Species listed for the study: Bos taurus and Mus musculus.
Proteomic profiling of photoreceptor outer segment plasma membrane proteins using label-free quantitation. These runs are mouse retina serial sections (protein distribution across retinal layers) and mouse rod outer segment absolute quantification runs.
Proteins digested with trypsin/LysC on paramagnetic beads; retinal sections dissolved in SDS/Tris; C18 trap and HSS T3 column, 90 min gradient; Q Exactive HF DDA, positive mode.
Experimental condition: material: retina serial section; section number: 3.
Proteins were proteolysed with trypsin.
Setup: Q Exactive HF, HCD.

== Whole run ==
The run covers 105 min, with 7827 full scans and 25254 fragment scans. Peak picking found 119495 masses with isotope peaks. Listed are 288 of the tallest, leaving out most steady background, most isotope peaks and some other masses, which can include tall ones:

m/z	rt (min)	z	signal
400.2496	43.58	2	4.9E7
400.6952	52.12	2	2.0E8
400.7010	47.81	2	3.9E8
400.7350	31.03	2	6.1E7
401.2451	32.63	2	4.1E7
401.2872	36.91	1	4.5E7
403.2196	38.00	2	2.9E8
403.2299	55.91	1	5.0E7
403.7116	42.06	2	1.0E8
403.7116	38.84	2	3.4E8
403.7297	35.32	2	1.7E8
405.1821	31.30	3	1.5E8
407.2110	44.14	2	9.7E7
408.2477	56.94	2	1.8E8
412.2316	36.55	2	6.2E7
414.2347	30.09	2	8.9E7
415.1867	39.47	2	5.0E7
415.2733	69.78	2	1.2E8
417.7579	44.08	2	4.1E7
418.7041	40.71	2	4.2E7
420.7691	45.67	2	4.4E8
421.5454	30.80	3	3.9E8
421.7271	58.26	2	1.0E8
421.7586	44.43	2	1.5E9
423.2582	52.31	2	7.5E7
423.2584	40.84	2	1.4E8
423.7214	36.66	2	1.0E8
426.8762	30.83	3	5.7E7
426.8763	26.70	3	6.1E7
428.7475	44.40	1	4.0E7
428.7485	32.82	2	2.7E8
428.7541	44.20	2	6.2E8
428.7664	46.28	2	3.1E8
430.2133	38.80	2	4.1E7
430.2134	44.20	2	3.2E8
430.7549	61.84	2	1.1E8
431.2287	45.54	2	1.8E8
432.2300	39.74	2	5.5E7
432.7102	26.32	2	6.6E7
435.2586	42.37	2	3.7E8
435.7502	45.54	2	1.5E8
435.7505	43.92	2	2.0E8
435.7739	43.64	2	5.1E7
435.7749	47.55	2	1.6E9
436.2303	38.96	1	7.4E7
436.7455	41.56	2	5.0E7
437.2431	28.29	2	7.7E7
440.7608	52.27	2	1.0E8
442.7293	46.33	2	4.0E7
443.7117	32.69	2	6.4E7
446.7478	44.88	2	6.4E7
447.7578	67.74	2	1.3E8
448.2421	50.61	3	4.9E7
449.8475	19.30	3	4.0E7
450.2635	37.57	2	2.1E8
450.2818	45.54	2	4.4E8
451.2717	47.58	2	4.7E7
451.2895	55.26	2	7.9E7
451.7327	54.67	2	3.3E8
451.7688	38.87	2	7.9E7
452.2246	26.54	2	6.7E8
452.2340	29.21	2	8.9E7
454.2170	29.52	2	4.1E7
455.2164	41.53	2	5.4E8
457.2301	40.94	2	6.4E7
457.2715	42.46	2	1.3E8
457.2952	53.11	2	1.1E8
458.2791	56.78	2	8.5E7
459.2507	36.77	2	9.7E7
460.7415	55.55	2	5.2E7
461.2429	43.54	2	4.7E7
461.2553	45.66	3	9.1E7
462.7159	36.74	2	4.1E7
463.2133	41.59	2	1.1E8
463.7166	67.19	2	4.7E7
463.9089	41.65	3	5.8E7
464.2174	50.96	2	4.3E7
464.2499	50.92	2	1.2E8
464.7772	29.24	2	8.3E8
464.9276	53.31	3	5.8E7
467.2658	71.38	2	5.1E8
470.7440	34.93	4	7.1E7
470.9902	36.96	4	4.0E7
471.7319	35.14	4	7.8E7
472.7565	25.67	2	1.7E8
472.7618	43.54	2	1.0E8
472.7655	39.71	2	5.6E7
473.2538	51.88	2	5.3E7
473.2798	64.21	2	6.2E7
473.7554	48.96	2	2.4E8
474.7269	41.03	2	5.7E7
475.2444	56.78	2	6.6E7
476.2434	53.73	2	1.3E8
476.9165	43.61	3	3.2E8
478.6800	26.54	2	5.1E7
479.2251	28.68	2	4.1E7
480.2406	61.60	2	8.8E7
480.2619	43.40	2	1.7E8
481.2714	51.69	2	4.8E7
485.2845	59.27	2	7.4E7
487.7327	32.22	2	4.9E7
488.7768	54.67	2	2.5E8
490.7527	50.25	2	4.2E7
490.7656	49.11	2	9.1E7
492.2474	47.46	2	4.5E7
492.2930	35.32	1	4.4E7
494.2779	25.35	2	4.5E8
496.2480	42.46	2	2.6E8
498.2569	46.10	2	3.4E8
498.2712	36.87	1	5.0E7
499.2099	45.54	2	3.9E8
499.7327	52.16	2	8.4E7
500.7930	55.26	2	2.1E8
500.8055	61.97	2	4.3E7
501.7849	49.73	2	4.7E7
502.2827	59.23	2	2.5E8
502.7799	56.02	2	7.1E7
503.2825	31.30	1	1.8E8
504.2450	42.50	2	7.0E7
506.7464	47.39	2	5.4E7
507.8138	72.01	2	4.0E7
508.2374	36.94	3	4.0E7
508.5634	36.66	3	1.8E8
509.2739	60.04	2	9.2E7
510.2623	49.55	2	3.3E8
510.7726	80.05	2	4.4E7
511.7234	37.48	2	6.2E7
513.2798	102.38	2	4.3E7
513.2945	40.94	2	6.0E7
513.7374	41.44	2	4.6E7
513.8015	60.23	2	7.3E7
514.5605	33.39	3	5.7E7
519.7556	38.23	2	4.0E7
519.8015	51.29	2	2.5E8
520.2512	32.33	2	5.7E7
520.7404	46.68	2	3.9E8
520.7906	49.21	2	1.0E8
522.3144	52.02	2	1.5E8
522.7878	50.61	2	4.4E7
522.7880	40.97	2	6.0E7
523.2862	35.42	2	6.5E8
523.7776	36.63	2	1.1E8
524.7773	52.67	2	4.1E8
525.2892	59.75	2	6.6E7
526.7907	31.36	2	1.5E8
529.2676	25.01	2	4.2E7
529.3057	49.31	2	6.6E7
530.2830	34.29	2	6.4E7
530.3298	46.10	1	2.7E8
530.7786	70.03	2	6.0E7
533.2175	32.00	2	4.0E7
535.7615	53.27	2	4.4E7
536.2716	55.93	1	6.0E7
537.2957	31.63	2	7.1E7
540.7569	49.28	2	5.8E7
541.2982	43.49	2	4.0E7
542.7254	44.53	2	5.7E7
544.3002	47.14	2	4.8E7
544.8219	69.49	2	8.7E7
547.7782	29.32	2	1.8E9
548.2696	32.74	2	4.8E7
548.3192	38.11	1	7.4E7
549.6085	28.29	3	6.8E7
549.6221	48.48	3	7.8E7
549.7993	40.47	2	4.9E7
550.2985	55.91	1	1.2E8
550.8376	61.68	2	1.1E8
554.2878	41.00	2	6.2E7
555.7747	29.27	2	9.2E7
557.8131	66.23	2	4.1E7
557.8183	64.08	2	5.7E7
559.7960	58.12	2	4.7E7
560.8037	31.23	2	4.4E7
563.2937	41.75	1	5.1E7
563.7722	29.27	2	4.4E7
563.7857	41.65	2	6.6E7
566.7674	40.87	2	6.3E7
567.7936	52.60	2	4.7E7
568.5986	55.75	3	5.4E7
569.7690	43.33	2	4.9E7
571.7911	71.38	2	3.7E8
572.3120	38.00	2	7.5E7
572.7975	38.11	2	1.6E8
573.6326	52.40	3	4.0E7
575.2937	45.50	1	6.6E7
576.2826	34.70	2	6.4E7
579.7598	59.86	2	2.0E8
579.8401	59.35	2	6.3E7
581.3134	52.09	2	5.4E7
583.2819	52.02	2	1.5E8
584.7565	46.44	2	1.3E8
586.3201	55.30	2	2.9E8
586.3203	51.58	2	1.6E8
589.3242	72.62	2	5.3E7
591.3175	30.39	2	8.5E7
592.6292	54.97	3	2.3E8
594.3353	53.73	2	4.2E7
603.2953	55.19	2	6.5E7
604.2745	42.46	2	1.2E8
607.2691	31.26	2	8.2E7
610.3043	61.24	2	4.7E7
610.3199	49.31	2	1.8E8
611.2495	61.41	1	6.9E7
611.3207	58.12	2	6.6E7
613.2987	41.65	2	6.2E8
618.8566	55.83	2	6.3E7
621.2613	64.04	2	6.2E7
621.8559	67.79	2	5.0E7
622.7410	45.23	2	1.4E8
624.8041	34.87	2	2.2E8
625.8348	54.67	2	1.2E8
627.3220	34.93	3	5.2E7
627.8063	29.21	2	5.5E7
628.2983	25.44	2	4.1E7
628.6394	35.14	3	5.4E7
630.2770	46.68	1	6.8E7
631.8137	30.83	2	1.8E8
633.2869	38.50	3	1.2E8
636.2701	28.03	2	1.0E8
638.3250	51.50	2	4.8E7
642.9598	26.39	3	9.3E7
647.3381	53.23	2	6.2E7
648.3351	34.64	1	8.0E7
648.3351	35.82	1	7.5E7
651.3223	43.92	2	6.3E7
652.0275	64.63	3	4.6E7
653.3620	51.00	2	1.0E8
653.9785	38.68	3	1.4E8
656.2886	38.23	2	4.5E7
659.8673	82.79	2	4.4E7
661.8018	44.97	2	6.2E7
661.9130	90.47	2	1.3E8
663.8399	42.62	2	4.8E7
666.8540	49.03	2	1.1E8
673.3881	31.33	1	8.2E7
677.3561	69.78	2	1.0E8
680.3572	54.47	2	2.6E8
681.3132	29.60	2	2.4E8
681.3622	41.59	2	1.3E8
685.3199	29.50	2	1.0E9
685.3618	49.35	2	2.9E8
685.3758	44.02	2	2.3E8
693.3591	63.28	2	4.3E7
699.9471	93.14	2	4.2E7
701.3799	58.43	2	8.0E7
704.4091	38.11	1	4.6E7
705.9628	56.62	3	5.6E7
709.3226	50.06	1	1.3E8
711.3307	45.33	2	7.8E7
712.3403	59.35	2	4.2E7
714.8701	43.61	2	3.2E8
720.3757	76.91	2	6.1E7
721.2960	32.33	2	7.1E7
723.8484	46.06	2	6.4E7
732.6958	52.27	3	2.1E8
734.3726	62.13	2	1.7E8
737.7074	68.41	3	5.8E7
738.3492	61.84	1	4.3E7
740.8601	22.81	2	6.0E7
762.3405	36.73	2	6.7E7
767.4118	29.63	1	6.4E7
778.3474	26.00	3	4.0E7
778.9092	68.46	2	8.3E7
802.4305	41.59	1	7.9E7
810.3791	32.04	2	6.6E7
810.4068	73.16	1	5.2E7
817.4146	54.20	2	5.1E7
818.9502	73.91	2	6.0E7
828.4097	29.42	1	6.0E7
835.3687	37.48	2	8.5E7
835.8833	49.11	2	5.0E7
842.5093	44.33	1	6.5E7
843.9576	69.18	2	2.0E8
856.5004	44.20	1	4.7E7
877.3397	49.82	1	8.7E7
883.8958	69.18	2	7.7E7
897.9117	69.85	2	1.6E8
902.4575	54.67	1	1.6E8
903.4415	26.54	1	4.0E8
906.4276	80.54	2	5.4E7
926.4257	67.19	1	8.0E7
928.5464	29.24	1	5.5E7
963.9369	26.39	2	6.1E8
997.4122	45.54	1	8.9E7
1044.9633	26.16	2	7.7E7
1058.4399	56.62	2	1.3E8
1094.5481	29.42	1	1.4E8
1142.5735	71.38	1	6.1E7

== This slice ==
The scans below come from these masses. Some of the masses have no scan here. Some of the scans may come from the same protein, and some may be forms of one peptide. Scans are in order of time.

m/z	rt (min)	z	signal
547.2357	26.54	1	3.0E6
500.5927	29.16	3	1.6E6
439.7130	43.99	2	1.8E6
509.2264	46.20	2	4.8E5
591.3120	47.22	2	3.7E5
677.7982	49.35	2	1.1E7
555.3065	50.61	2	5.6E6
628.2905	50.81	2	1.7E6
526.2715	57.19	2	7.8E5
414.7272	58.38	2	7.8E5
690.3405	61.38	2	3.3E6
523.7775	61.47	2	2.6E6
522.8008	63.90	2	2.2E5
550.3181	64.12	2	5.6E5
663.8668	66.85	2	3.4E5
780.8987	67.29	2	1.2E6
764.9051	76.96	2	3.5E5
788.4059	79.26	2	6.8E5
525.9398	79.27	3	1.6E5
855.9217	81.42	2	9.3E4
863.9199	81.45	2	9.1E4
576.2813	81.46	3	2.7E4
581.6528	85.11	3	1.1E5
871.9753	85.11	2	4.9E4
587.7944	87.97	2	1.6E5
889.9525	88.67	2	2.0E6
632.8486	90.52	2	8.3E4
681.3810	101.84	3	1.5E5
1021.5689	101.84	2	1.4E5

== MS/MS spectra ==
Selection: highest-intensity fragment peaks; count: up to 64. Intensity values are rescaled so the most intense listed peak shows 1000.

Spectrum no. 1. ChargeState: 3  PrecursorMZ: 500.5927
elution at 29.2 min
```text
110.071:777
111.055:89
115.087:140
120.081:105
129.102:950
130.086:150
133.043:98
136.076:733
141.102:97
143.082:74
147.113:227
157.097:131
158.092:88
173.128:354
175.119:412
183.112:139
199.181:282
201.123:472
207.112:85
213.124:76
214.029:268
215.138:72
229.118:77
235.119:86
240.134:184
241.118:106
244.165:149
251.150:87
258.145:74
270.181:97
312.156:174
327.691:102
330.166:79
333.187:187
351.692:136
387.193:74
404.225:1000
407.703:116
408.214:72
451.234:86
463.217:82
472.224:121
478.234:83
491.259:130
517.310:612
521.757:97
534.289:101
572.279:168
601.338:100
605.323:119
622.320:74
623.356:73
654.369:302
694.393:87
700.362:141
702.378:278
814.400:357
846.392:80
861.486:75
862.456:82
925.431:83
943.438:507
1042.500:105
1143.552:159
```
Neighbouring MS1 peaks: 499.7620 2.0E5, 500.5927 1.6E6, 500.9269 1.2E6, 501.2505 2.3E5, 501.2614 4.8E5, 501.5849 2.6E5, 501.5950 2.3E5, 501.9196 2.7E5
Sequence: KEVTVEC(cam)HIAGTR
Confidence: secure, 99%
Source protein: Sodium/potassium-transporting ATPase subunit beta-3 (Atp1b3, P97370)
Ion assignments:
110.071,imm(H)
133.043,imm(C(cam))
158.092,y1-17
173.128,internal-VT-28
175.119,y1
183.112,internal-VT-18
201.123,internal-VT
229.118,internal-EV
240.134,b2-18
241.118,b2-17
251.150,internal-HI
258.145,b2
312.156,internal-EVT-18
327.691,y6^2
330.166,internal-EVT
333.187,y3
387.193,y4-17
404.225,y4
407.703,y7^2
463.217,y8-18^2
472.224,y8^2
517.310,y5
521.757,y9^2
572.279,y10^2
654.369,y6
814.400,y7
846.392,b7
925.431,y8-18
943.438,y8
1042.500,y9
1143.552,y10

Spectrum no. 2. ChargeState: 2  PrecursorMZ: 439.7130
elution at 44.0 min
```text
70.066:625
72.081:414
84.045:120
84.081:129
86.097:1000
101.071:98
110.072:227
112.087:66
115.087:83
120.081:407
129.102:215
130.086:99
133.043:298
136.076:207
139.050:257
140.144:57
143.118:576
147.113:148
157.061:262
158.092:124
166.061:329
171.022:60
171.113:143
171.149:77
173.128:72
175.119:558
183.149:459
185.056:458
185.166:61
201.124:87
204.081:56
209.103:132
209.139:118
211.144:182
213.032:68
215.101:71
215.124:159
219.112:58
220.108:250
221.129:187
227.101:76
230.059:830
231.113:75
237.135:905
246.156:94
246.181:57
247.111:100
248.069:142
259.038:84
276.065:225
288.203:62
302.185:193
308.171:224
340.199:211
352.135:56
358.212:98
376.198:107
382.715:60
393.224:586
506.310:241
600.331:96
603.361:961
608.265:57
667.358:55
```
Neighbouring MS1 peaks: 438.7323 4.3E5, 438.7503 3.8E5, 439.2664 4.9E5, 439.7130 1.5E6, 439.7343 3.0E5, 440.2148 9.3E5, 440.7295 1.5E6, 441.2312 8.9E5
Sequence: C(cam)DPIFAR
Confidence: secure, 98%
Source protein: Retinal guanylyl cyclase 1 (Gucy2e, P52785) (or a close relative)
Ion assignments:
70.066,imm(P)
86.097,imm(L/I)
112.087,imm(R-17)
120.081,imm(F)
133.043,a1
158.092,y1-17
175.119,y1
246.156,y2
248.069,a2
276.065,b2
302.185,y5^2
358.212,internal-PIF
376.198,y3-17
393.224,y3
506.310,y4
603.361,y5

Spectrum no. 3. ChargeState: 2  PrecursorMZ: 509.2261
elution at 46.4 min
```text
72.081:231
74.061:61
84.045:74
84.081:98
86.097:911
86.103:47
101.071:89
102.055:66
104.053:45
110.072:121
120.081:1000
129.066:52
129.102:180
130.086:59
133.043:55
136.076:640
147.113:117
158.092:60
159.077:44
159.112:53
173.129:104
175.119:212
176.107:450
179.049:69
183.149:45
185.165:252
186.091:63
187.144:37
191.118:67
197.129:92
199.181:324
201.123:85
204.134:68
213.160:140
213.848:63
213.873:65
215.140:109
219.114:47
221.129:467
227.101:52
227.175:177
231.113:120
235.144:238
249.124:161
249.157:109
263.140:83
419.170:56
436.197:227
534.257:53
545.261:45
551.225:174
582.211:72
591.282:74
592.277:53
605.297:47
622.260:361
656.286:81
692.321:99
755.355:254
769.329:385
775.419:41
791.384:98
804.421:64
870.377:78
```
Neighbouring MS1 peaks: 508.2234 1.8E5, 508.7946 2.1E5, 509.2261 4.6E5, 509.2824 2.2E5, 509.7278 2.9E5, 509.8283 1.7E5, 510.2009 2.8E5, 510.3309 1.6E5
Sequence: FTFADC(cam)TR
Confidence: secure, 99%
Source protein: Cytoplasmic dynein 2 heavy chain 1 (Dync2h1, Q45VK7)
Ion assignments:
74.061,imm(T)
120.081,imm(F)
133.043,imm(C(cam))
158.092,y1-17
175.119,y1
221.129,a2
231.113,b2-18
249.124,b2
419.170,y3-17
436.197,y3
551.225,y4
622.260,y5
769.329,y6
870.377,y7

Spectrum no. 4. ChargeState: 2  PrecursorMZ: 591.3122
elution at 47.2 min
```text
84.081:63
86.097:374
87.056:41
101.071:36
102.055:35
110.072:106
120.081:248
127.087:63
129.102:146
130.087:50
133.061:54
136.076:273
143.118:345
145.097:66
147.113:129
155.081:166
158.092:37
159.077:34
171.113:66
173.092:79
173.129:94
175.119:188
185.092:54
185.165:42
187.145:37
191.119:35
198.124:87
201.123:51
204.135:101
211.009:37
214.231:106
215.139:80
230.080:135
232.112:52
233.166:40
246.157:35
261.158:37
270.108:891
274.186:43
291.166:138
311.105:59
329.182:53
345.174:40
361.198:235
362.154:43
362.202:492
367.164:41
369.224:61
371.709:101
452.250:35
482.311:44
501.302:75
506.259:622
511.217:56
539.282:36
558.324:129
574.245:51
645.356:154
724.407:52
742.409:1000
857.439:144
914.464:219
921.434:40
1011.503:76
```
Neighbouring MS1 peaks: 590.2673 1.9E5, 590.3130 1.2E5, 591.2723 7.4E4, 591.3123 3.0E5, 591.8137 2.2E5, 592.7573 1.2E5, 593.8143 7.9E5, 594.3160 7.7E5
Sequence: GIPGDPSGPLSGK
Confidence: secure, 99%
Source protein: Cytoplasmic dynein 2 heavy chain 1 (Dync2h1, Q45VK7)
Ion assignments:
84.081,imm(K-17)
86.097,imm(L/I)
127.087,internal-PG-28
129.102,y1-18
130.087,y1-17
143.118,a2
147.113,y1
155.081,internal-PG
171.113,b2
173.129,internal-LS-28
185.092,internal-PS
201.123,internal-LS
204.135,y2
270.108,internal-PGD
291.166,y3
367.164,internal-PGDP
371.709,y8^2
452.250,internal-PSGPL
501.302,y5
506.259,y11^2
511.217,internal-PGDPSG
539.282,internal-PSGPLS
558.324,y6
645.356,y7
742.409,y8
857.439,y9
914.464,y10
1011.503,y11

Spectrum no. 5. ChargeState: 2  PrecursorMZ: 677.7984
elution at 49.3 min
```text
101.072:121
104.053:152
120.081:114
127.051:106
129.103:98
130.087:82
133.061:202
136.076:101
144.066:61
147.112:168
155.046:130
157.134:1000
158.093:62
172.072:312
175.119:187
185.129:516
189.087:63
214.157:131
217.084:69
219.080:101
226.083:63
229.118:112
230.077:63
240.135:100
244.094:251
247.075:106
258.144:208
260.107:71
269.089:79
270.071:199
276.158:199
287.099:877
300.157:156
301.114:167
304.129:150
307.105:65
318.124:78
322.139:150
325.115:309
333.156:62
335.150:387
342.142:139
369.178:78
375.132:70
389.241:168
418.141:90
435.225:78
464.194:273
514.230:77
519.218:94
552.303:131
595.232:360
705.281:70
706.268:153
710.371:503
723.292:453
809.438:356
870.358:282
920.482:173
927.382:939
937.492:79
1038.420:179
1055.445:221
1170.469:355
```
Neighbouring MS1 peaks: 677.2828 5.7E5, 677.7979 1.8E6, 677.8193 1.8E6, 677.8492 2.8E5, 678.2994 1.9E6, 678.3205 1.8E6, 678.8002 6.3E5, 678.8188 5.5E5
Sequence: ALDQGFQMEC(cam)R
Confidence: secure, 99%
Source protein: Retinal guanylyl cyclase 1 (Gucy2e, P52785)
Ion assignments:
101.072,imm(Q)
104.053,imm(M)
120.081,imm(F)
157.134,a2
158.093,y1-17
175.119,y1
185.129,b2
229.118,internal-LD
244.094,internal-DQ
260.107,internal-QM
300.157,b3
301.114,internal-DQG
318.124,y2-17
333.156,internal-QGF
335.150,y2
464.194,y3
519.218,y8-18^2
595.232,y4
705.281,y5-18
706.268,y5-17
723.292,y5
870.358,y6
927.382,y7
1038.420,y8-17
1055.445,y8
1170.469,y9
Probably co-isolated: GNDMQVGTYIEK (2+), giving y1 147.112, b2 172.072, b3 287.099, y3 389.241, b4 418.141, y4 552.303, y6 710.371, y7 809.438

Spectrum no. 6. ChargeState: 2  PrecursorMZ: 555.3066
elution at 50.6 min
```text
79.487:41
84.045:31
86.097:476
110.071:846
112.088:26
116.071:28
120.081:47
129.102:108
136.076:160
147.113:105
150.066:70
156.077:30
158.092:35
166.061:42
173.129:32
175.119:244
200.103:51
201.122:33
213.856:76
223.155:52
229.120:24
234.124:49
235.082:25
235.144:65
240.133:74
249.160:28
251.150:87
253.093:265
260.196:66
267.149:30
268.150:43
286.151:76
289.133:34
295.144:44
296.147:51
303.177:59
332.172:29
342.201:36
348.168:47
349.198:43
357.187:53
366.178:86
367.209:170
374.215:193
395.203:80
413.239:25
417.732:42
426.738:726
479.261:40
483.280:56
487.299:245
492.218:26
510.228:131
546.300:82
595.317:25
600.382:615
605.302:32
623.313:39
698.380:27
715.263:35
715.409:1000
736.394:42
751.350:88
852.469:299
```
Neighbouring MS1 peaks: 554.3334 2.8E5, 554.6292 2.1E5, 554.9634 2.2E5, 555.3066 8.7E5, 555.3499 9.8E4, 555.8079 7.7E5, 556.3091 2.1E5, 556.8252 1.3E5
Sequence: GSLHDLLAQR
Confidence: secure, 99%
Source protein: Retinal guanylyl cyclase 1 (Gucy2e, P52785)
Ion assignments:
84.045,imm(Q-17)
86.097,imm(L/I)
110.071,imm(H)
112.088,imm(R-17)
158.092,y1-17
173.129,internal-SL-28
175.119,y1
200.103,internal-AQ
201.122,internal-SL
223.155,internal-LH-28
229.120,internal-DL
240.133,b3-18
251.150,internal-LH
253.093,internal-HD
286.151,y2-17
303.177,y2
342.201,internal-DLL
357.187,y3-17
366.178,internal-LHD
367.209,a4
374.215,y3
395.203,b4
413.239,internal-DLLA
417.732,y7-18^2
426.738,y7^2
479.261,internal-LHDL
483.280,y8^2
487.299,y4
492.218,b5-18
510.228,b5
546.300,p-18^2
595.317,a6
600.382,y5
605.302,b6-18
623.313,b6
698.380,y6-17
715.409,y6
736.394,b7
852.469,y7

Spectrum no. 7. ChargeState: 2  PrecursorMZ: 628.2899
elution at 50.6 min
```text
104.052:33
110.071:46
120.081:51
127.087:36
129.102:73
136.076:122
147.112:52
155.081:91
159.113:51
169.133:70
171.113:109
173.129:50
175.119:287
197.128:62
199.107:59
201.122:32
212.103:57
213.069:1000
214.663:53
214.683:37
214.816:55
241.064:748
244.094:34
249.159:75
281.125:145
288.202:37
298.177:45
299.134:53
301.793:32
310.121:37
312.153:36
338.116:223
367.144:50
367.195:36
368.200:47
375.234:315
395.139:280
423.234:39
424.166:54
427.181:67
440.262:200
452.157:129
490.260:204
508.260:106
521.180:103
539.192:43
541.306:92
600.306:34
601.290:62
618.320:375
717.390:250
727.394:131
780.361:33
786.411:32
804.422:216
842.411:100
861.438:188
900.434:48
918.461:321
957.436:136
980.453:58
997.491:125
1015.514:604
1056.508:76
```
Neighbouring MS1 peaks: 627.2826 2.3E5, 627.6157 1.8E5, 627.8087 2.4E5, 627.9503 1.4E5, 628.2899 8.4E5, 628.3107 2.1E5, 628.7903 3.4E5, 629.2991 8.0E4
Sequence: C(pyrocam)PPGGSVQDSLR
Confidence: favoured, 75%
Source protein: Retinal guanylyl cyclase 1 (Gucy2e, P52785), if the peptide is right
Ion assignments:
127.087,internal-PG-28
155.081,internal-PG
173.129,internal-SL-28
175.119,y1
201.122,internal-SL
212.103,internal-PGG
213.069,a2
241.064,b2
244.094,internal-QD
288.202,y2
299.134,internal-PGGS
310.121,a3
338.116,b3
367.144,a4
375.234,y3
395.139,b4
424.166,a5
452.157,b5
490.260,y4
508.260,y10^2
521.180,b6-18
539.192,b6
600.306,y5-18
601.290,y5-17
618.320,y5
717.390,y6
786.411,y7-18
804.422,y7
861.438,y8
918.461,y9
1015.514,y10

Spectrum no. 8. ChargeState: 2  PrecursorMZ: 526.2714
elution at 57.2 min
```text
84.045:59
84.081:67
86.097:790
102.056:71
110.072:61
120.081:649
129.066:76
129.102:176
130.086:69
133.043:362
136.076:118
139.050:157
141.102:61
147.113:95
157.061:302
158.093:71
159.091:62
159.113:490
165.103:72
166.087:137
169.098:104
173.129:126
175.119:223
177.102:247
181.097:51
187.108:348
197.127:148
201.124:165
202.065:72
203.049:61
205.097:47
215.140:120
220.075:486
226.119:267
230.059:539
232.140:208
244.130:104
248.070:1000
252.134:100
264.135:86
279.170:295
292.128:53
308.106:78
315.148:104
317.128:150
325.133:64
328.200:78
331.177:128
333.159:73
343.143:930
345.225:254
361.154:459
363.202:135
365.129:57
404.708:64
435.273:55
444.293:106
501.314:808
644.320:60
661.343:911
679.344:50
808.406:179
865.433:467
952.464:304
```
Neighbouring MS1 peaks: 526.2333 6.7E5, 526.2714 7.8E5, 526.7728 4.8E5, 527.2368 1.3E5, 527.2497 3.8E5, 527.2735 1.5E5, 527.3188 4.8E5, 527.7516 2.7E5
Sequence: VSGFC(cam)GVLGR
Confidence: secure, 99%
Source protein: Retinal guanylyl cyclase 1 (Gucy2e, P52785)
Ion assignments:
86.097,imm(L/I)
120.081,imm(F)
133.043,imm(C(cam))
158.093,y1-17
159.113,a2
169.098,b2-18
175.119,y1
177.102,internal-GF-28
187.108,b2
205.097,internal-GF
226.119,b3-18
232.140,y2
244.130,b3
292.128,internal-SGF
308.106,internal-FC(cam)
317.128,internal-C(cam)GV
328.200,y3-17
331.177,y6^2
345.225,y3
365.129,internal-GFC(cam)
404.708,y7^2
444.293,y4
501.314,y5
644.320,y6-17
661.343,y6
808.406,y7
865.433,y8
952.464,y9

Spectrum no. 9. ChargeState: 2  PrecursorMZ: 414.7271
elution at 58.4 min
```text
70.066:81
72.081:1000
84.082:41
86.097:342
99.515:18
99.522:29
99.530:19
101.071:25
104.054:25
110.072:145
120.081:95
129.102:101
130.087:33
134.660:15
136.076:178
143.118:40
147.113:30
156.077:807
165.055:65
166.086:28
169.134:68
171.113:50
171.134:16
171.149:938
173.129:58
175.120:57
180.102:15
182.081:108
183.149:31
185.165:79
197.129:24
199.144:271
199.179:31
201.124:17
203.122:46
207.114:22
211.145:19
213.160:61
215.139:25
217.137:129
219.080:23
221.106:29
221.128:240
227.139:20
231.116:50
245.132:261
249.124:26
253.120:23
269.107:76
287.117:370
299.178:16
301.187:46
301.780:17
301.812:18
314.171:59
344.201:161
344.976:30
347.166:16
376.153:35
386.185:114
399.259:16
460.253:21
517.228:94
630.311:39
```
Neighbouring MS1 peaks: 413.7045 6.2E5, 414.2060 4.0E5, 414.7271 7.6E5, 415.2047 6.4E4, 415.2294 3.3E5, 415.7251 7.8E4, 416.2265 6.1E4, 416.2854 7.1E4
Sequence: VVIMVMH
Confidence: probable, 95%
Source protein: Retinal guanylyl cyclase 1 (Gucy2e, P52785)
Ion assignments:
72.081,imm(V)
86.097,imm(L/I)
104.054,imm(M)
110.072,imm(H)
156.077,y1
171.149,a2
185.165,internal-VI-28
199.144,b2
203.122,internal-MV-28
213.160,internal-VI
217.137,internal-IM-28
231.116,internal-MV
245.132,internal-IM
269.107,y2-18
287.117,y2
344.201,internal-VIM
386.185,y3
517.228,y4
630.311,y5

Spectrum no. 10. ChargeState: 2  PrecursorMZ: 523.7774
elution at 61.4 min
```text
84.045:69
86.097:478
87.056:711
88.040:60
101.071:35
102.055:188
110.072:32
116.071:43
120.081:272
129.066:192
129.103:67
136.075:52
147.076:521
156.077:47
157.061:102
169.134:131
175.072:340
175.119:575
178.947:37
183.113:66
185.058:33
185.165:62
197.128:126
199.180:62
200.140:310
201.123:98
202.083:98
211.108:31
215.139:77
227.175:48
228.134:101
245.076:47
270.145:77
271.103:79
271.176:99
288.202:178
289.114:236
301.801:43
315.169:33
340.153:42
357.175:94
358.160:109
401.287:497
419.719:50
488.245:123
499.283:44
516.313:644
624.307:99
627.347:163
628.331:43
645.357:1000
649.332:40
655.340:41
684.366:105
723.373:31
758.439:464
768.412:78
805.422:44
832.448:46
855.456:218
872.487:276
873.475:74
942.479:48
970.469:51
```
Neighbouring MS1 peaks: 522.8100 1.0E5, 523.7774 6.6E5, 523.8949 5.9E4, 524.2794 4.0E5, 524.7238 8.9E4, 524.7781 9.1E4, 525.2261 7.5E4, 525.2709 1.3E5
Sequence: SSNLEDLIR
Confidence: secure, 99%
Source protein: Retinal guanylyl cyclase 1 (Gucy2e, P52785) (or a close relative)
Ion assignments:
84.045,imm(E-18)
86.097,imm(L/I)
87.056,imm(N)
88.040,imm(D)
102.055,imm(E)
147.076,a2
157.061,b2-18
175.072,b2
175.119,y1
199.180,internal-LI-28
200.140,internal-NL-28
202.083,internal-SN
227.175,internal-LI
228.134,internal-NL
245.076,internal-ED
271.103,b3-18
271.176,y2-17
288.202,y2
289.114,b3
340.153,internal-LED-18
357.175,internal-NLE
358.160,internal-LED
401.287,y3
499.283,y4-17
516.313,y4
627.347,y5-18
628.331,y5-17
645.357,y5
758.439,y6
855.456,y7-17
872.487,y7

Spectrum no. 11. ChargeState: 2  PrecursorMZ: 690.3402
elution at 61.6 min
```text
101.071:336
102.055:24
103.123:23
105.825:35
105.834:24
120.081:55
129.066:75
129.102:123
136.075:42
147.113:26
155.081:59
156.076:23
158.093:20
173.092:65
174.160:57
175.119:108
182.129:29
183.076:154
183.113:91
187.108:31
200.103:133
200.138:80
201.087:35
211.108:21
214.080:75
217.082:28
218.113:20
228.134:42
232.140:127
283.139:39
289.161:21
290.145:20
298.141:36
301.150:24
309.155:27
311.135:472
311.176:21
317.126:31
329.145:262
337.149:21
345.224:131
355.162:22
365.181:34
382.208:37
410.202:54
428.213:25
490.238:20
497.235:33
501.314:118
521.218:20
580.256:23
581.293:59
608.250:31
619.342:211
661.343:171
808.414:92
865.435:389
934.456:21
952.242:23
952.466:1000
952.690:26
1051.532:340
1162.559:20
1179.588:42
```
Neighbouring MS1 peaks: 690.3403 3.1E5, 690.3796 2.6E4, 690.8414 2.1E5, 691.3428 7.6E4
Compared with scan 8, the neutral mass is about 328.14 Da heavier. Recurring here: scan 8's y1, y2, y3, y5, y6, y7, y8 and y9.
Sequence: EAQVSGFC(cam)GVLGR
Confidence: secure, 99%
Source protein: Retinal guanylyl cyclase 1 (Gucy2e, P52785)
Ion assignments:
101.071,imm(Q)
102.055,a1
120.081,imm(F)
158.093,y1-17
173.092,a2
175.119,y1
183.076,b2-18
187.108,internal-VS
200.103,internal-AQ
200.138,internal-QV-28
201.087,b2
228.134,internal-QV
232.140,y2
301.150,a3
311.135,b3-18
317.126,internal-C(cam)GV
329.145,b3
345.224,y3
410.202,b4-18
428.213,b4
497.235,b5-18
501.314,y5
581.293,y11-18^2
661.343,y6
808.414,y7
865.435,y8
934.456,y9-18
952.466,y9
1051.532,y10
1162.559,y11-17
1179.588,y11

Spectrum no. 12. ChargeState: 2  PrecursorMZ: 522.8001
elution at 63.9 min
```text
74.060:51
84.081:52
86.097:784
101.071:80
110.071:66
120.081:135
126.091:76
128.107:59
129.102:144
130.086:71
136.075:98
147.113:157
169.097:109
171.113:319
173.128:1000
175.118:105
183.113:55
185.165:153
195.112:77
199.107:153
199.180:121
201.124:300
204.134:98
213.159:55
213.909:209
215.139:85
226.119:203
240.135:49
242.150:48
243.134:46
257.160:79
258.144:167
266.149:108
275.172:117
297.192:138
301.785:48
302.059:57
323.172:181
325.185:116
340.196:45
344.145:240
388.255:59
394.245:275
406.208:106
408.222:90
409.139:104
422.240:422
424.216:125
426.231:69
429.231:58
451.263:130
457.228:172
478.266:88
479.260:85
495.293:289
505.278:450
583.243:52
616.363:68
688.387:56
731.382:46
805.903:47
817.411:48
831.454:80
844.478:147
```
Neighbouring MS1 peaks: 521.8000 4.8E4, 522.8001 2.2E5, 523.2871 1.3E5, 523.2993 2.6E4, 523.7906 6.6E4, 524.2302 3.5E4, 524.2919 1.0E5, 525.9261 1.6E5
Sequence: TVIDDLIQK
Confidence: secure, 99%
Source protein: Cytoplasmic dynein 2 heavy chain 1 (Dync2h1, Q45VK7)
Ion assignments:
74.060,a1
84.081,imm(K-17)
86.097,imm(L/I)
101.071,imm(Q)
129.102,y1-18
130.086,y1-17
147.113,y1
173.128,a2
183.113,b2-18
201.124,b2
257.160,y2-18
258.144,y2-17
275.172,y2
344.145,internal-IDD
388.255,y3
429.231,b4
457.228,internal-IDDL
616.363,y5
731.382,y6
844.478,y7

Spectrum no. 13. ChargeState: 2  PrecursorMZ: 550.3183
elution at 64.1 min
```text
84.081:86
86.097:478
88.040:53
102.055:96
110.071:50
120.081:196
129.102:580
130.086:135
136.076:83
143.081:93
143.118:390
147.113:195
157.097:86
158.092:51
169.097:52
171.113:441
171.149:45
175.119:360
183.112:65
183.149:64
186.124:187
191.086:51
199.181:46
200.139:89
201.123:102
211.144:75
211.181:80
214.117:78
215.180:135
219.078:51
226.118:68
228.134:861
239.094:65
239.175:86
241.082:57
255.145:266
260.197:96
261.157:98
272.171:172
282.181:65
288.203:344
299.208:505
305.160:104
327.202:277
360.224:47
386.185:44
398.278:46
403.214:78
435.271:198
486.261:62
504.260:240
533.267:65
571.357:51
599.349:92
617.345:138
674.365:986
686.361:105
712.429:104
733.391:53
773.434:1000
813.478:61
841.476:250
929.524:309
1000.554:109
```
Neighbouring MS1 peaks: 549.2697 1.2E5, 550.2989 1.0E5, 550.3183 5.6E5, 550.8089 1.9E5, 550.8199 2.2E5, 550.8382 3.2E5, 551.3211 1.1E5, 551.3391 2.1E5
Sequence: VAGVVGLTMPR
Confidence: secure, 99%
Source protein: Retinal guanylyl cyclase 1 (Gucy2e, P52785) (or a close relative)
Ion assignments:
86.097,imm(L/I)
129.102,internal-GV-28
143.118,a2
157.097,internal-GV
158.092,y1-17
171.113,b2
175.119,y1
200.139,a3
228.134,b3
255.145,y2-17
272.171,y2
299.208,a4
327.202,b4
386.185,y3-17
403.214,y3
504.260,y4
617.345,y5
674.365,y6
773.434,y7
929.524,y9
1000.554,y10

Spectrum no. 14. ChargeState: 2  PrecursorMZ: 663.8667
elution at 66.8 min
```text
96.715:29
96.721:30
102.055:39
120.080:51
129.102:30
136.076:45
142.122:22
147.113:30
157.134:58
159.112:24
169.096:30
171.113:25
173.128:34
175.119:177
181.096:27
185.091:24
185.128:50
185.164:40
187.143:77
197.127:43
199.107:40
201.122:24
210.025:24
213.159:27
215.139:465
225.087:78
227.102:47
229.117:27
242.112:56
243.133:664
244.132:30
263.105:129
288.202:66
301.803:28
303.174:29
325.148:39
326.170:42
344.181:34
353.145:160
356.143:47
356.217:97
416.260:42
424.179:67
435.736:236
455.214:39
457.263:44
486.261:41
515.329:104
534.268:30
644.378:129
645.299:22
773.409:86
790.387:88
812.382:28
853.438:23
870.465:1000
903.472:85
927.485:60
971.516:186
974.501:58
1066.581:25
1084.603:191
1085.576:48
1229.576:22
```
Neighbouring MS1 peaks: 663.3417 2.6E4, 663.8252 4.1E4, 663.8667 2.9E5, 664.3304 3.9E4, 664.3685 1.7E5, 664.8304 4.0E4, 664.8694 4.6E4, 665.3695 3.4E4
Sequence: LELTPEEVIQR
Confidence: secure, 99%
Source protein: Retinal guanylyl cyclase 1 (Gucy2e, P52785)
Ion assignments:
102.055,imm(E)
171.113,internal-TP-28
175.119,y1
181.096,internal-TP-18
185.164,internal-VI-28
199.107,internal-TP
201.122,internal-EV-28
213.159,internal-VI
215.139,a2
227.102,internal-PE
229.117,internal-EV
243.133,b2
303.174,y2
326.170,internal-ELT-18
344.181,internal-ELT
356.143,internal-PEE
356.217,b3
416.260,y3
435.736,y7^2
455.214,internal-PEEV
457.263,b4
486.261,y8^2
515.329,y4
644.378,y5
773.409,y6
853.438,y7-17
870.465,y7
971.516,y8
1066.581,y9-18
1084.603,y9

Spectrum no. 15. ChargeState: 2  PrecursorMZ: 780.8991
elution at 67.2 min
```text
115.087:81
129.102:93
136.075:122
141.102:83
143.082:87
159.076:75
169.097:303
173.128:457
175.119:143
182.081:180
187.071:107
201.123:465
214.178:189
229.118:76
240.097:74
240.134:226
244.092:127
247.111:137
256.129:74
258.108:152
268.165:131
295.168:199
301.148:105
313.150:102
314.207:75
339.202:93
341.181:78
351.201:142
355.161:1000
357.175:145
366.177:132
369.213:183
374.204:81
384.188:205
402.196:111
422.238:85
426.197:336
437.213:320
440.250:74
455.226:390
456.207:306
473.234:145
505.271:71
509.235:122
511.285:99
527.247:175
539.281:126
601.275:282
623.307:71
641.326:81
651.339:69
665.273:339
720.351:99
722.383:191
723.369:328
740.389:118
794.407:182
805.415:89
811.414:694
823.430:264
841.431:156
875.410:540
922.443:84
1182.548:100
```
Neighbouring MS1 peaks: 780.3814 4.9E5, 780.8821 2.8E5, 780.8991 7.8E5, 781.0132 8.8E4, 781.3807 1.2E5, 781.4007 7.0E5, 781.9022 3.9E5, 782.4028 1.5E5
Sequence: AAGTTAPAVTPAADALY
Confidence: secure, 99%
Source protein: Retinal guanylyl cyclase 1 (Gucy2e, P52785)
Ion assignments:
115.087,a2
136.075,imm(Y)
143.082,b2
182.081,y1
240.134,internal-APA
258.108,internal-AAD
268.165,internal-PAV
295.168,y2
301.148,b4
339.202,internal-APAV
341.181,internal-TAPA
355.161,internal-PAAD
369.213,internal-PAVT
374.204,a5
384.188,b5-18
402.196,b5
426.197,internal-PAADA
455.226,b6-18
473.234,b6
539.281,internal-PAADAL
623.307,y6
641.326,b8
720.351,y7
722.383,b9-18
740.389,b9
823.430,b10-18
841.431,b10

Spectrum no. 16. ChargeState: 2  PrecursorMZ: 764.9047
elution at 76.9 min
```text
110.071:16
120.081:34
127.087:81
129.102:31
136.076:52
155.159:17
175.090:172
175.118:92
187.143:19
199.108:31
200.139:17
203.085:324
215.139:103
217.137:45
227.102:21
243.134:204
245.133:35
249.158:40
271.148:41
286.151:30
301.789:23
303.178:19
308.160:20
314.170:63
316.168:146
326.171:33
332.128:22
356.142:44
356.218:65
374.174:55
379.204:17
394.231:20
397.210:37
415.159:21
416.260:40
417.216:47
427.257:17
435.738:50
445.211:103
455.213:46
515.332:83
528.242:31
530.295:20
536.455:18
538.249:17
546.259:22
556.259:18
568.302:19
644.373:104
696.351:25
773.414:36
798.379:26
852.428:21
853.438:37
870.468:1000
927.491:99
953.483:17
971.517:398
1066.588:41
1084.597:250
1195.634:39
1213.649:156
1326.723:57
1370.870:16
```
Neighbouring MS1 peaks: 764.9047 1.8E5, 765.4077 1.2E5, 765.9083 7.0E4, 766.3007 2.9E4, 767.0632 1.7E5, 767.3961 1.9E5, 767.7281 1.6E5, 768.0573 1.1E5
Relative to scan 14, the neutral mass is about 202.08 Da heavier. Recurring here: that scan's y3, y4, y5, y6, y7, y7^2, y8 and y9. Moved by the same mass: that scan's b2 to 445.211 (b4 here).
Sequence: AMLELTPEEVIQR
Confidence: secure, 99%
Source protein: Retinal guanylyl cyclase 1 (Gucy2e, P52785)
Ion assignments:
175.090,a2
175.118,y1
187.143,internal-LT-28
199.108,internal-TP
203.085,b2
215.139,internal-LT
217.137,internal-ML-28
227.102,internal-PE
243.134,internal-LE
245.133,internal-ML
286.151,y2-17
303.178,y2
316.168,b3
356.142,internal-PEE
356.218,internal-LEL
374.174,internal-MLE
416.260,y3
417.216,a4
435.738,y7^2
445.211,b4
455.213,internal-PEEV
515.332,y4
568.302,internal-PEEVI
644.373,y5
773.414,y6
853.438,y7-17
870.468,y7
971.517,y8
1066.588,y9-18
1084.597,y9
1195.634,y10-18
1213.649,y10
1326.723,y11

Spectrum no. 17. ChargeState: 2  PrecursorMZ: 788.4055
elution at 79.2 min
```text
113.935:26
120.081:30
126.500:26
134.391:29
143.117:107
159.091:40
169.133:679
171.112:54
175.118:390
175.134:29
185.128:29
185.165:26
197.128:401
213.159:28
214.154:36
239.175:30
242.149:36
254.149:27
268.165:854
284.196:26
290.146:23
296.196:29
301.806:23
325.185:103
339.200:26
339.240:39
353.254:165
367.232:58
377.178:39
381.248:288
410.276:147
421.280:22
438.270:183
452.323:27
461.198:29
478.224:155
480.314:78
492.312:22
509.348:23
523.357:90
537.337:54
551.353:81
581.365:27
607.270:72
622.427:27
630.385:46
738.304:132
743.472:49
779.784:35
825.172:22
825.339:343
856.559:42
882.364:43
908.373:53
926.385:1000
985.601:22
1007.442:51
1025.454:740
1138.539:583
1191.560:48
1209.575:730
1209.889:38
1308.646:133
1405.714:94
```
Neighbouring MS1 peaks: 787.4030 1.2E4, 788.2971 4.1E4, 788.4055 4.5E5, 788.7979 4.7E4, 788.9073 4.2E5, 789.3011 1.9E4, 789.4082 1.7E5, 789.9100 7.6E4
Sequence: GLPVALVTSMETSDR
Confidence: secure, 99%
Source protein: Retinal guanylyl cyclase 1 (Gucy2e, P52785)
Ion assignments:
143.117,a2
169.133,internal-PV-28
171.112,b2
175.118,y1
185.128,internal-AL
185.165,internal-LV-28
197.128,internal-PV
213.159,internal-LV
268.165,b3
284.196,internal-VAL
290.146,y2
339.240,a4
367.232,b4
377.178,y3
381.248,internal-LPVA
410.276,a5
438.270,b5
461.198,y4-17
478.224,y4
480.314,internal-PVALV
523.357,a6
551.353,b6
581.365,internal-PVALVT
607.270,y5
738.304,y6
825.339,y7
908.373,y8-18
926.385,y8
1007.442,y9-18
1025.454,y9
1138.539,y10
1191.560,y11-18
1209.575,y11
1308.646,y12

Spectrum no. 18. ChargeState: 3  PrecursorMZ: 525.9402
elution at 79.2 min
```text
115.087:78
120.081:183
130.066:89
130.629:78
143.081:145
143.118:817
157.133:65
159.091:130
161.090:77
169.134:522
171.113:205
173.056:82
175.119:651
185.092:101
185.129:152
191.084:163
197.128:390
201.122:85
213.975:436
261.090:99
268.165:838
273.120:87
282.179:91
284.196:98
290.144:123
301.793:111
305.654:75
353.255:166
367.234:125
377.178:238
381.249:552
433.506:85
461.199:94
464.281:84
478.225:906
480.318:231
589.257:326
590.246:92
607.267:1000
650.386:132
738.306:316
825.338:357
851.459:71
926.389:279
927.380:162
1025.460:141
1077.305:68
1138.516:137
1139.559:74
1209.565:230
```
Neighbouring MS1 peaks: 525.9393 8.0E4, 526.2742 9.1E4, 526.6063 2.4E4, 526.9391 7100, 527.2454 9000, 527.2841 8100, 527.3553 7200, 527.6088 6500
The same neutral mass as scan 17, in a different charge state and at about the same time. The peaks in common include that scan's y3, y4, y5, y6, y7, y8, y9 and y11.
Sequence: GLPVALVTSMETSDR
Confidence: secure, 98%
Source protein: Retinal guanylyl cyclase 1 (Gucy2e, P52785)
Ion assignments:
143.118,a2
157.133,internal-AL-28
169.134,internal-PV-28
171.113,b2
175.119,y1
185.129,internal-AL
197.128,internal-PV
201.122,internal-VT
261.090,internal-ME
268.165,b3
273.120,y2-17
284.196,internal-VAL
290.144,y2
367.234,b4
377.178,y3
381.249,internal-LPVA
461.199,y4-17
478.225,y4
480.318,internal-PVALV
589.257,y5-18
590.246,y5-17
607.267,y5
738.306,y6
825.338,y7
926.389,y8
1025.460,y9
1209.565,y11

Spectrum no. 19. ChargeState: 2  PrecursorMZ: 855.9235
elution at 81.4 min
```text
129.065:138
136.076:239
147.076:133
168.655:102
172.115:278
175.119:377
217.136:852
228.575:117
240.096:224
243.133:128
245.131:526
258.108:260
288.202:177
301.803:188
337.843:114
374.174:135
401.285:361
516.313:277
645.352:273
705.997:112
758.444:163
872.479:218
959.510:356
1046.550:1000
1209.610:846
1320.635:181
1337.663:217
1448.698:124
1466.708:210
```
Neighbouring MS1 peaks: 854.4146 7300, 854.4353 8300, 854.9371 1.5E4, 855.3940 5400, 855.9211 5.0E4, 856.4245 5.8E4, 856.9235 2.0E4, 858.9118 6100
Relative to scan 10, the neutral mass is about 664.29 Da heavier. Recurring here: that scan's y1, y2, y3, y4, y5, y6 and y7.
Sequence: MLEQYSSNLEDLIR
Confidence: secure, 99%
Source protein: Retinal guanylyl cyclase 1 (Gucy2e, P52785) (or a close relative)
Ion assignments:
136.076,imm(Y)
175.119,y1
217.136,a2
240.096,internal-EQ-18
243.133,internal-LE
245.131,b2
258.108,internal-EQ
288.202,y2
374.174,b3
401.285,y3
516.313,y4
645.352,y5
758.444,y6
872.479,y7
959.510,y8
1046.550,y9
1209.610,y10
1320.635,y11-17
1337.663,y11
1448.698,y12-18
1466.708,y12

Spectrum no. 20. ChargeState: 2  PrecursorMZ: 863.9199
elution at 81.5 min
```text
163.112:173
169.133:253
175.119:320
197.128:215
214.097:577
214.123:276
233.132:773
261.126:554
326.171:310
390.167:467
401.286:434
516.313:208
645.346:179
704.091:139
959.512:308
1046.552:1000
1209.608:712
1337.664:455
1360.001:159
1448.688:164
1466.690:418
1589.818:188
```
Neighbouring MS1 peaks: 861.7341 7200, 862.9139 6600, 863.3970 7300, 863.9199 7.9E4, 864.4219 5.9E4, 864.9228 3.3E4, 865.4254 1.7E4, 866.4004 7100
Compared with scan 19, this peptide measures about 15.99 Da heavier. Shared peaks include scan 19's y1, y3, y4, y8, y9, y10 and y11. Moved by the same mass: scan 19's b2 to 261.126, b3 to 390.167.
Sequence: M(ox)LEQYSSNLEDLIR
Confidence: secure, 99%
Source protein: Retinal guanylyl cyclase 1 (Gucy2e, P52785) (or a close relative)
Ion assignments:
175.119,y1
197.128,b2-64
233.132,a2
261.126,b2
326.171,b3-64
390.167,b3
401.286,y3
516.313,y4
959.512,y8
1046.552,y9
1209.608,y10
1337.664,y11
1448.688,y12-18

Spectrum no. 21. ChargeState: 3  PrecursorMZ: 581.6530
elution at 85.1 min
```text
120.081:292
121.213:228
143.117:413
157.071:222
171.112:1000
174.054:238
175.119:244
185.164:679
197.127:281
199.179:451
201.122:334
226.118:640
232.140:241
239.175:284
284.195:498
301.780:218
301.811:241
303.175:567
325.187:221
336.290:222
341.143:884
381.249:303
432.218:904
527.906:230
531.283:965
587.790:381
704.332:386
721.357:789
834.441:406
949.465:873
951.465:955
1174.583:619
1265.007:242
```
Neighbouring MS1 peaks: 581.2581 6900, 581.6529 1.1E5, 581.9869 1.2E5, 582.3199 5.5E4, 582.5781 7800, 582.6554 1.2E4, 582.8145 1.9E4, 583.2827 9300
Sequence: VALITAPQDLW(kyn)VEAGR
Confidence: probable, 90%
Source protein: Retinal guanylyl cyclase 1 (Gucy2e, P52785)
Ion assignments:
143.117,a2
171.112,b2
175.119,y1
226.118,internal-PQ
232.140,y2
284.195,b3
303.175,y3
341.143,internal-PQD
432.218,y4
531.283,y5
587.790,y10^2
704.332,y6-17
721.357,y6
834.441,y7
949.465,y8
1174.583,y10

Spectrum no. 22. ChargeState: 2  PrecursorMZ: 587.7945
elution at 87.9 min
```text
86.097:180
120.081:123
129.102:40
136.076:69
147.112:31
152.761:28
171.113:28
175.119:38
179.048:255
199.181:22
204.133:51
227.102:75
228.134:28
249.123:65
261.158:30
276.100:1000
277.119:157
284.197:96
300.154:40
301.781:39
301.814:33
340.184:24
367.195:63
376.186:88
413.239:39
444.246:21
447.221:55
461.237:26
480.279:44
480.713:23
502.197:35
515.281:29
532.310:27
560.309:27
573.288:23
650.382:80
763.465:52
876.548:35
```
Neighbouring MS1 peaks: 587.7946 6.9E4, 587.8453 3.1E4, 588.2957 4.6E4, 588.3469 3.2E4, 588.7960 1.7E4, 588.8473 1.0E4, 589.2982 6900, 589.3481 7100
Sequence: FEVALLPEPC(cam)
Confidence: secure, 99%
Source protein: Retinal guanylyl cyclase 1 (Gucy2e, P52785) (or a close relative)
Ion assignments:
86.097,imm(L/I)
120.081,imm(F)
171.113,internal-VA
179.048,y1
227.102,internal-PE
249.123,a2
276.100,y2
277.119,b2
284.197,internal-VAL
300.154,internal-EVA
340.184,internal-LPE
376.186,b3
413.239,internal-EVAL
447.221,b4
502.197,y4
532.310,a5
560.309,b5

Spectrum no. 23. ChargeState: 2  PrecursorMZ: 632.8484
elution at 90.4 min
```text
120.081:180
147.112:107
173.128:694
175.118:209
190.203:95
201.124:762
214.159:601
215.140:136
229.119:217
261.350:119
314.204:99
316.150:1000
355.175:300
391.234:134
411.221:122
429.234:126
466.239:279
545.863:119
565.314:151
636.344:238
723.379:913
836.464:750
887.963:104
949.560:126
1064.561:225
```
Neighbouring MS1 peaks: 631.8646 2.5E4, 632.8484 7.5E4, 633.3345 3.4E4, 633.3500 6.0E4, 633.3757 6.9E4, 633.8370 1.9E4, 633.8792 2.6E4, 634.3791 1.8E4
Sequence: SLDILSAVGSFR
Confidence: secure, 99%
Source protein: Retinal guanylyl cyclase 1 (Gucy2e, P52785)
Ion assignments:
120.081,imm(F)
173.128,a2
175.118,y1
201.124,b2
229.119,internal-LD
316.150,b3
411.221,b4-18
429.234,b4
466.239,y4
565.314,y5
636.344,y6
723.379,y7
836.464,y8
949.560,y9
1064.561,y10

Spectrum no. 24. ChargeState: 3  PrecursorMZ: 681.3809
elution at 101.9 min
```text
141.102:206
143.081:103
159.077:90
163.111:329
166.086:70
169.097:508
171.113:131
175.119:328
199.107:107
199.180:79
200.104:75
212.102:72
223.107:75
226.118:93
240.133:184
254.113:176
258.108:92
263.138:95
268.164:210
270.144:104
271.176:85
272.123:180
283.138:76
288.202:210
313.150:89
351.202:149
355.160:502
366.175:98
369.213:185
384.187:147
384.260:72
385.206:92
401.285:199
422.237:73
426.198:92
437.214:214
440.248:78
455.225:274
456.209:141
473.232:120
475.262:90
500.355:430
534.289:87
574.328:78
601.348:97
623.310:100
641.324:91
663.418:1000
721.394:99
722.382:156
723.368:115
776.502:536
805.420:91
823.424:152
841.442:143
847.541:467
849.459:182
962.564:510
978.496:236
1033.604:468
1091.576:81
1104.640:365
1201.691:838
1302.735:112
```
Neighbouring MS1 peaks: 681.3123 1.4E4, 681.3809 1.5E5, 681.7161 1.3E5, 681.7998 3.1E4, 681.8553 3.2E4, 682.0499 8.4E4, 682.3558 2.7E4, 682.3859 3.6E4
Relative to scan 15, the neutral mass is about 481.34 Da heavier. Recurring here: that scan's b2, b6, b8 and b10. Moved by the same mass: that scan's y1 to 663.418 (y5 here), y2 to 776.502 (y6 here), y6 to 1104.640 (y10 here), y7 to 1201.691 (y11 here).
Sequence: AAGTTAPAVTPAADALYVLLR
Confidence: secure, 99%
Source protein: Retinal guanylyl cyclase 1 (Gucy2e, P52785)
Ion assignments:
141.102,internal-AP-28
143.081,b2
159.077,internal-GT
169.097,internal-AP
171.113,internal-AV
175.119,y1
199.107,internal-TP
200.104,b3
240.133,internal-APA
258.108,internal-AAD
263.138,internal-YV
268.164,internal-PAV
270.144,internal-TAP
271.176,y2-17
283.138,b4-18
288.202,y2
355.160,internal-PAAD
369.213,internal-PAVT
384.187,b5-18
384.260,y3-17
401.285,y3
426.198,internal-PAADA
455.225,b6-18
473.232,b6
500.355,y4
601.348,y11^2
623.310,b8-18
641.324,b8
663.418,y5
722.382,b9-18
776.502,y6
823.424,b10-18
841.442,b10
847.541,y7
962.564,y8
1033.604,y9
1104.640,y10
1201.691,y11
1302.735,y12

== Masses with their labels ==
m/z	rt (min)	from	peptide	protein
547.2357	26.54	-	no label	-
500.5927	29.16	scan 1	KEVTVEC(cam)HIAGTR	Atp1b3
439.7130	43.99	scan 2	C(cam)DPIFAR	Gucy2e (or a close relative)
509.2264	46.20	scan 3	FTFADC(cam)TR	Dync2h1
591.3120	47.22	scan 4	GIPGDPSGPLSGK	Dync2h1
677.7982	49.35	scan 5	ALDQGFQMEC(cam)R	Gucy2e
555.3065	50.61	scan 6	GSLHDLLAQR	Gucy2e
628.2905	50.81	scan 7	C(pyrocam)PPGGSVQDSLR (uncertain)	Gucy2e, if the peptide is right
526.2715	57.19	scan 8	VSGFC(cam)GVLGR	Gucy2e
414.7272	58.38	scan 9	VVIMVMH	Gucy2e
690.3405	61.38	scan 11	EAQVSGFC(cam)GVLGR	Gucy2e
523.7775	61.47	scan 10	SSNLEDLIR	Gucy2e (or a close relative)
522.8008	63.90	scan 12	TVIDDLIQK	Dync2h1
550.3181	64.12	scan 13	VAGVVGLTMPR	Gucy2e (or a close relative)
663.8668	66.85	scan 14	LELTPEEVIQR	Gucy2e
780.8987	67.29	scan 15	AAGTTAPAVTPAADALY	Gucy2e
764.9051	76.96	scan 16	AMLELTPEEVIQR	Gucy2e
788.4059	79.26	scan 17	GLPVALVTSMETSDR	Gucy2e
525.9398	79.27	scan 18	GLPVALVTSMETSDR	Gucy2e
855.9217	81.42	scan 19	MLEQYSSNLEDLIR	Gucy2e (or a close relative)
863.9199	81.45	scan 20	M(ox)LEQYSSNLEDLIR	Gucy2e (or a close relative)
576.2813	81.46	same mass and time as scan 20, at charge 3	M(ox)LEQYSSNLEDLIR	Gucy2e (or a close relative)
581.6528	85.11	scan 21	VALITAPQDLW(kyn)VEAGR	Gucy2e
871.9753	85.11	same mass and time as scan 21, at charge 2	VALITAPQDLW(kyn)VEAGR	Gucy2e
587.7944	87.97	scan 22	FEVALLPEPC(cam)	Gucy2e (or a close relative)
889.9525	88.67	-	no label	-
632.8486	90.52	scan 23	SLDILSAVGSFR	Gucy2e
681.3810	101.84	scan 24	AAGTTAPAVTPAADALYVLLR	Gucy2e
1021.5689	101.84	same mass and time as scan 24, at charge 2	AAGTTAPAVTPAADALYVLLR	Gucy2e

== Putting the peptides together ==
- Scans 2, 5, 6, 8, 9, 10, 11, 13, 14, 15, 16, 17, 18, 19, 20, 21, 22, 23 and 24: 17 peptides of Retinal guanylyl cyclase 1 (Gucy2e, P52785). These scans cover residues 67-73, 99-108, 160-180, 187-202, 212-226, 244-250, 387-399, 628-637, 750-762, 826-839, 956-967, 988-998 and 1033-1043 of its 1108 residues. 5 of the peptides could also come from a close relative. Scan 7 may belong here too.
- Scans 3, 4 and 12: 3 peptides of Cytoplasmic dynein 2 heavy chain 1 (Dync2h1, Q45VK7). These scans cover residues 465-477, 917-925 and 1910-1917 of its 4306 residues.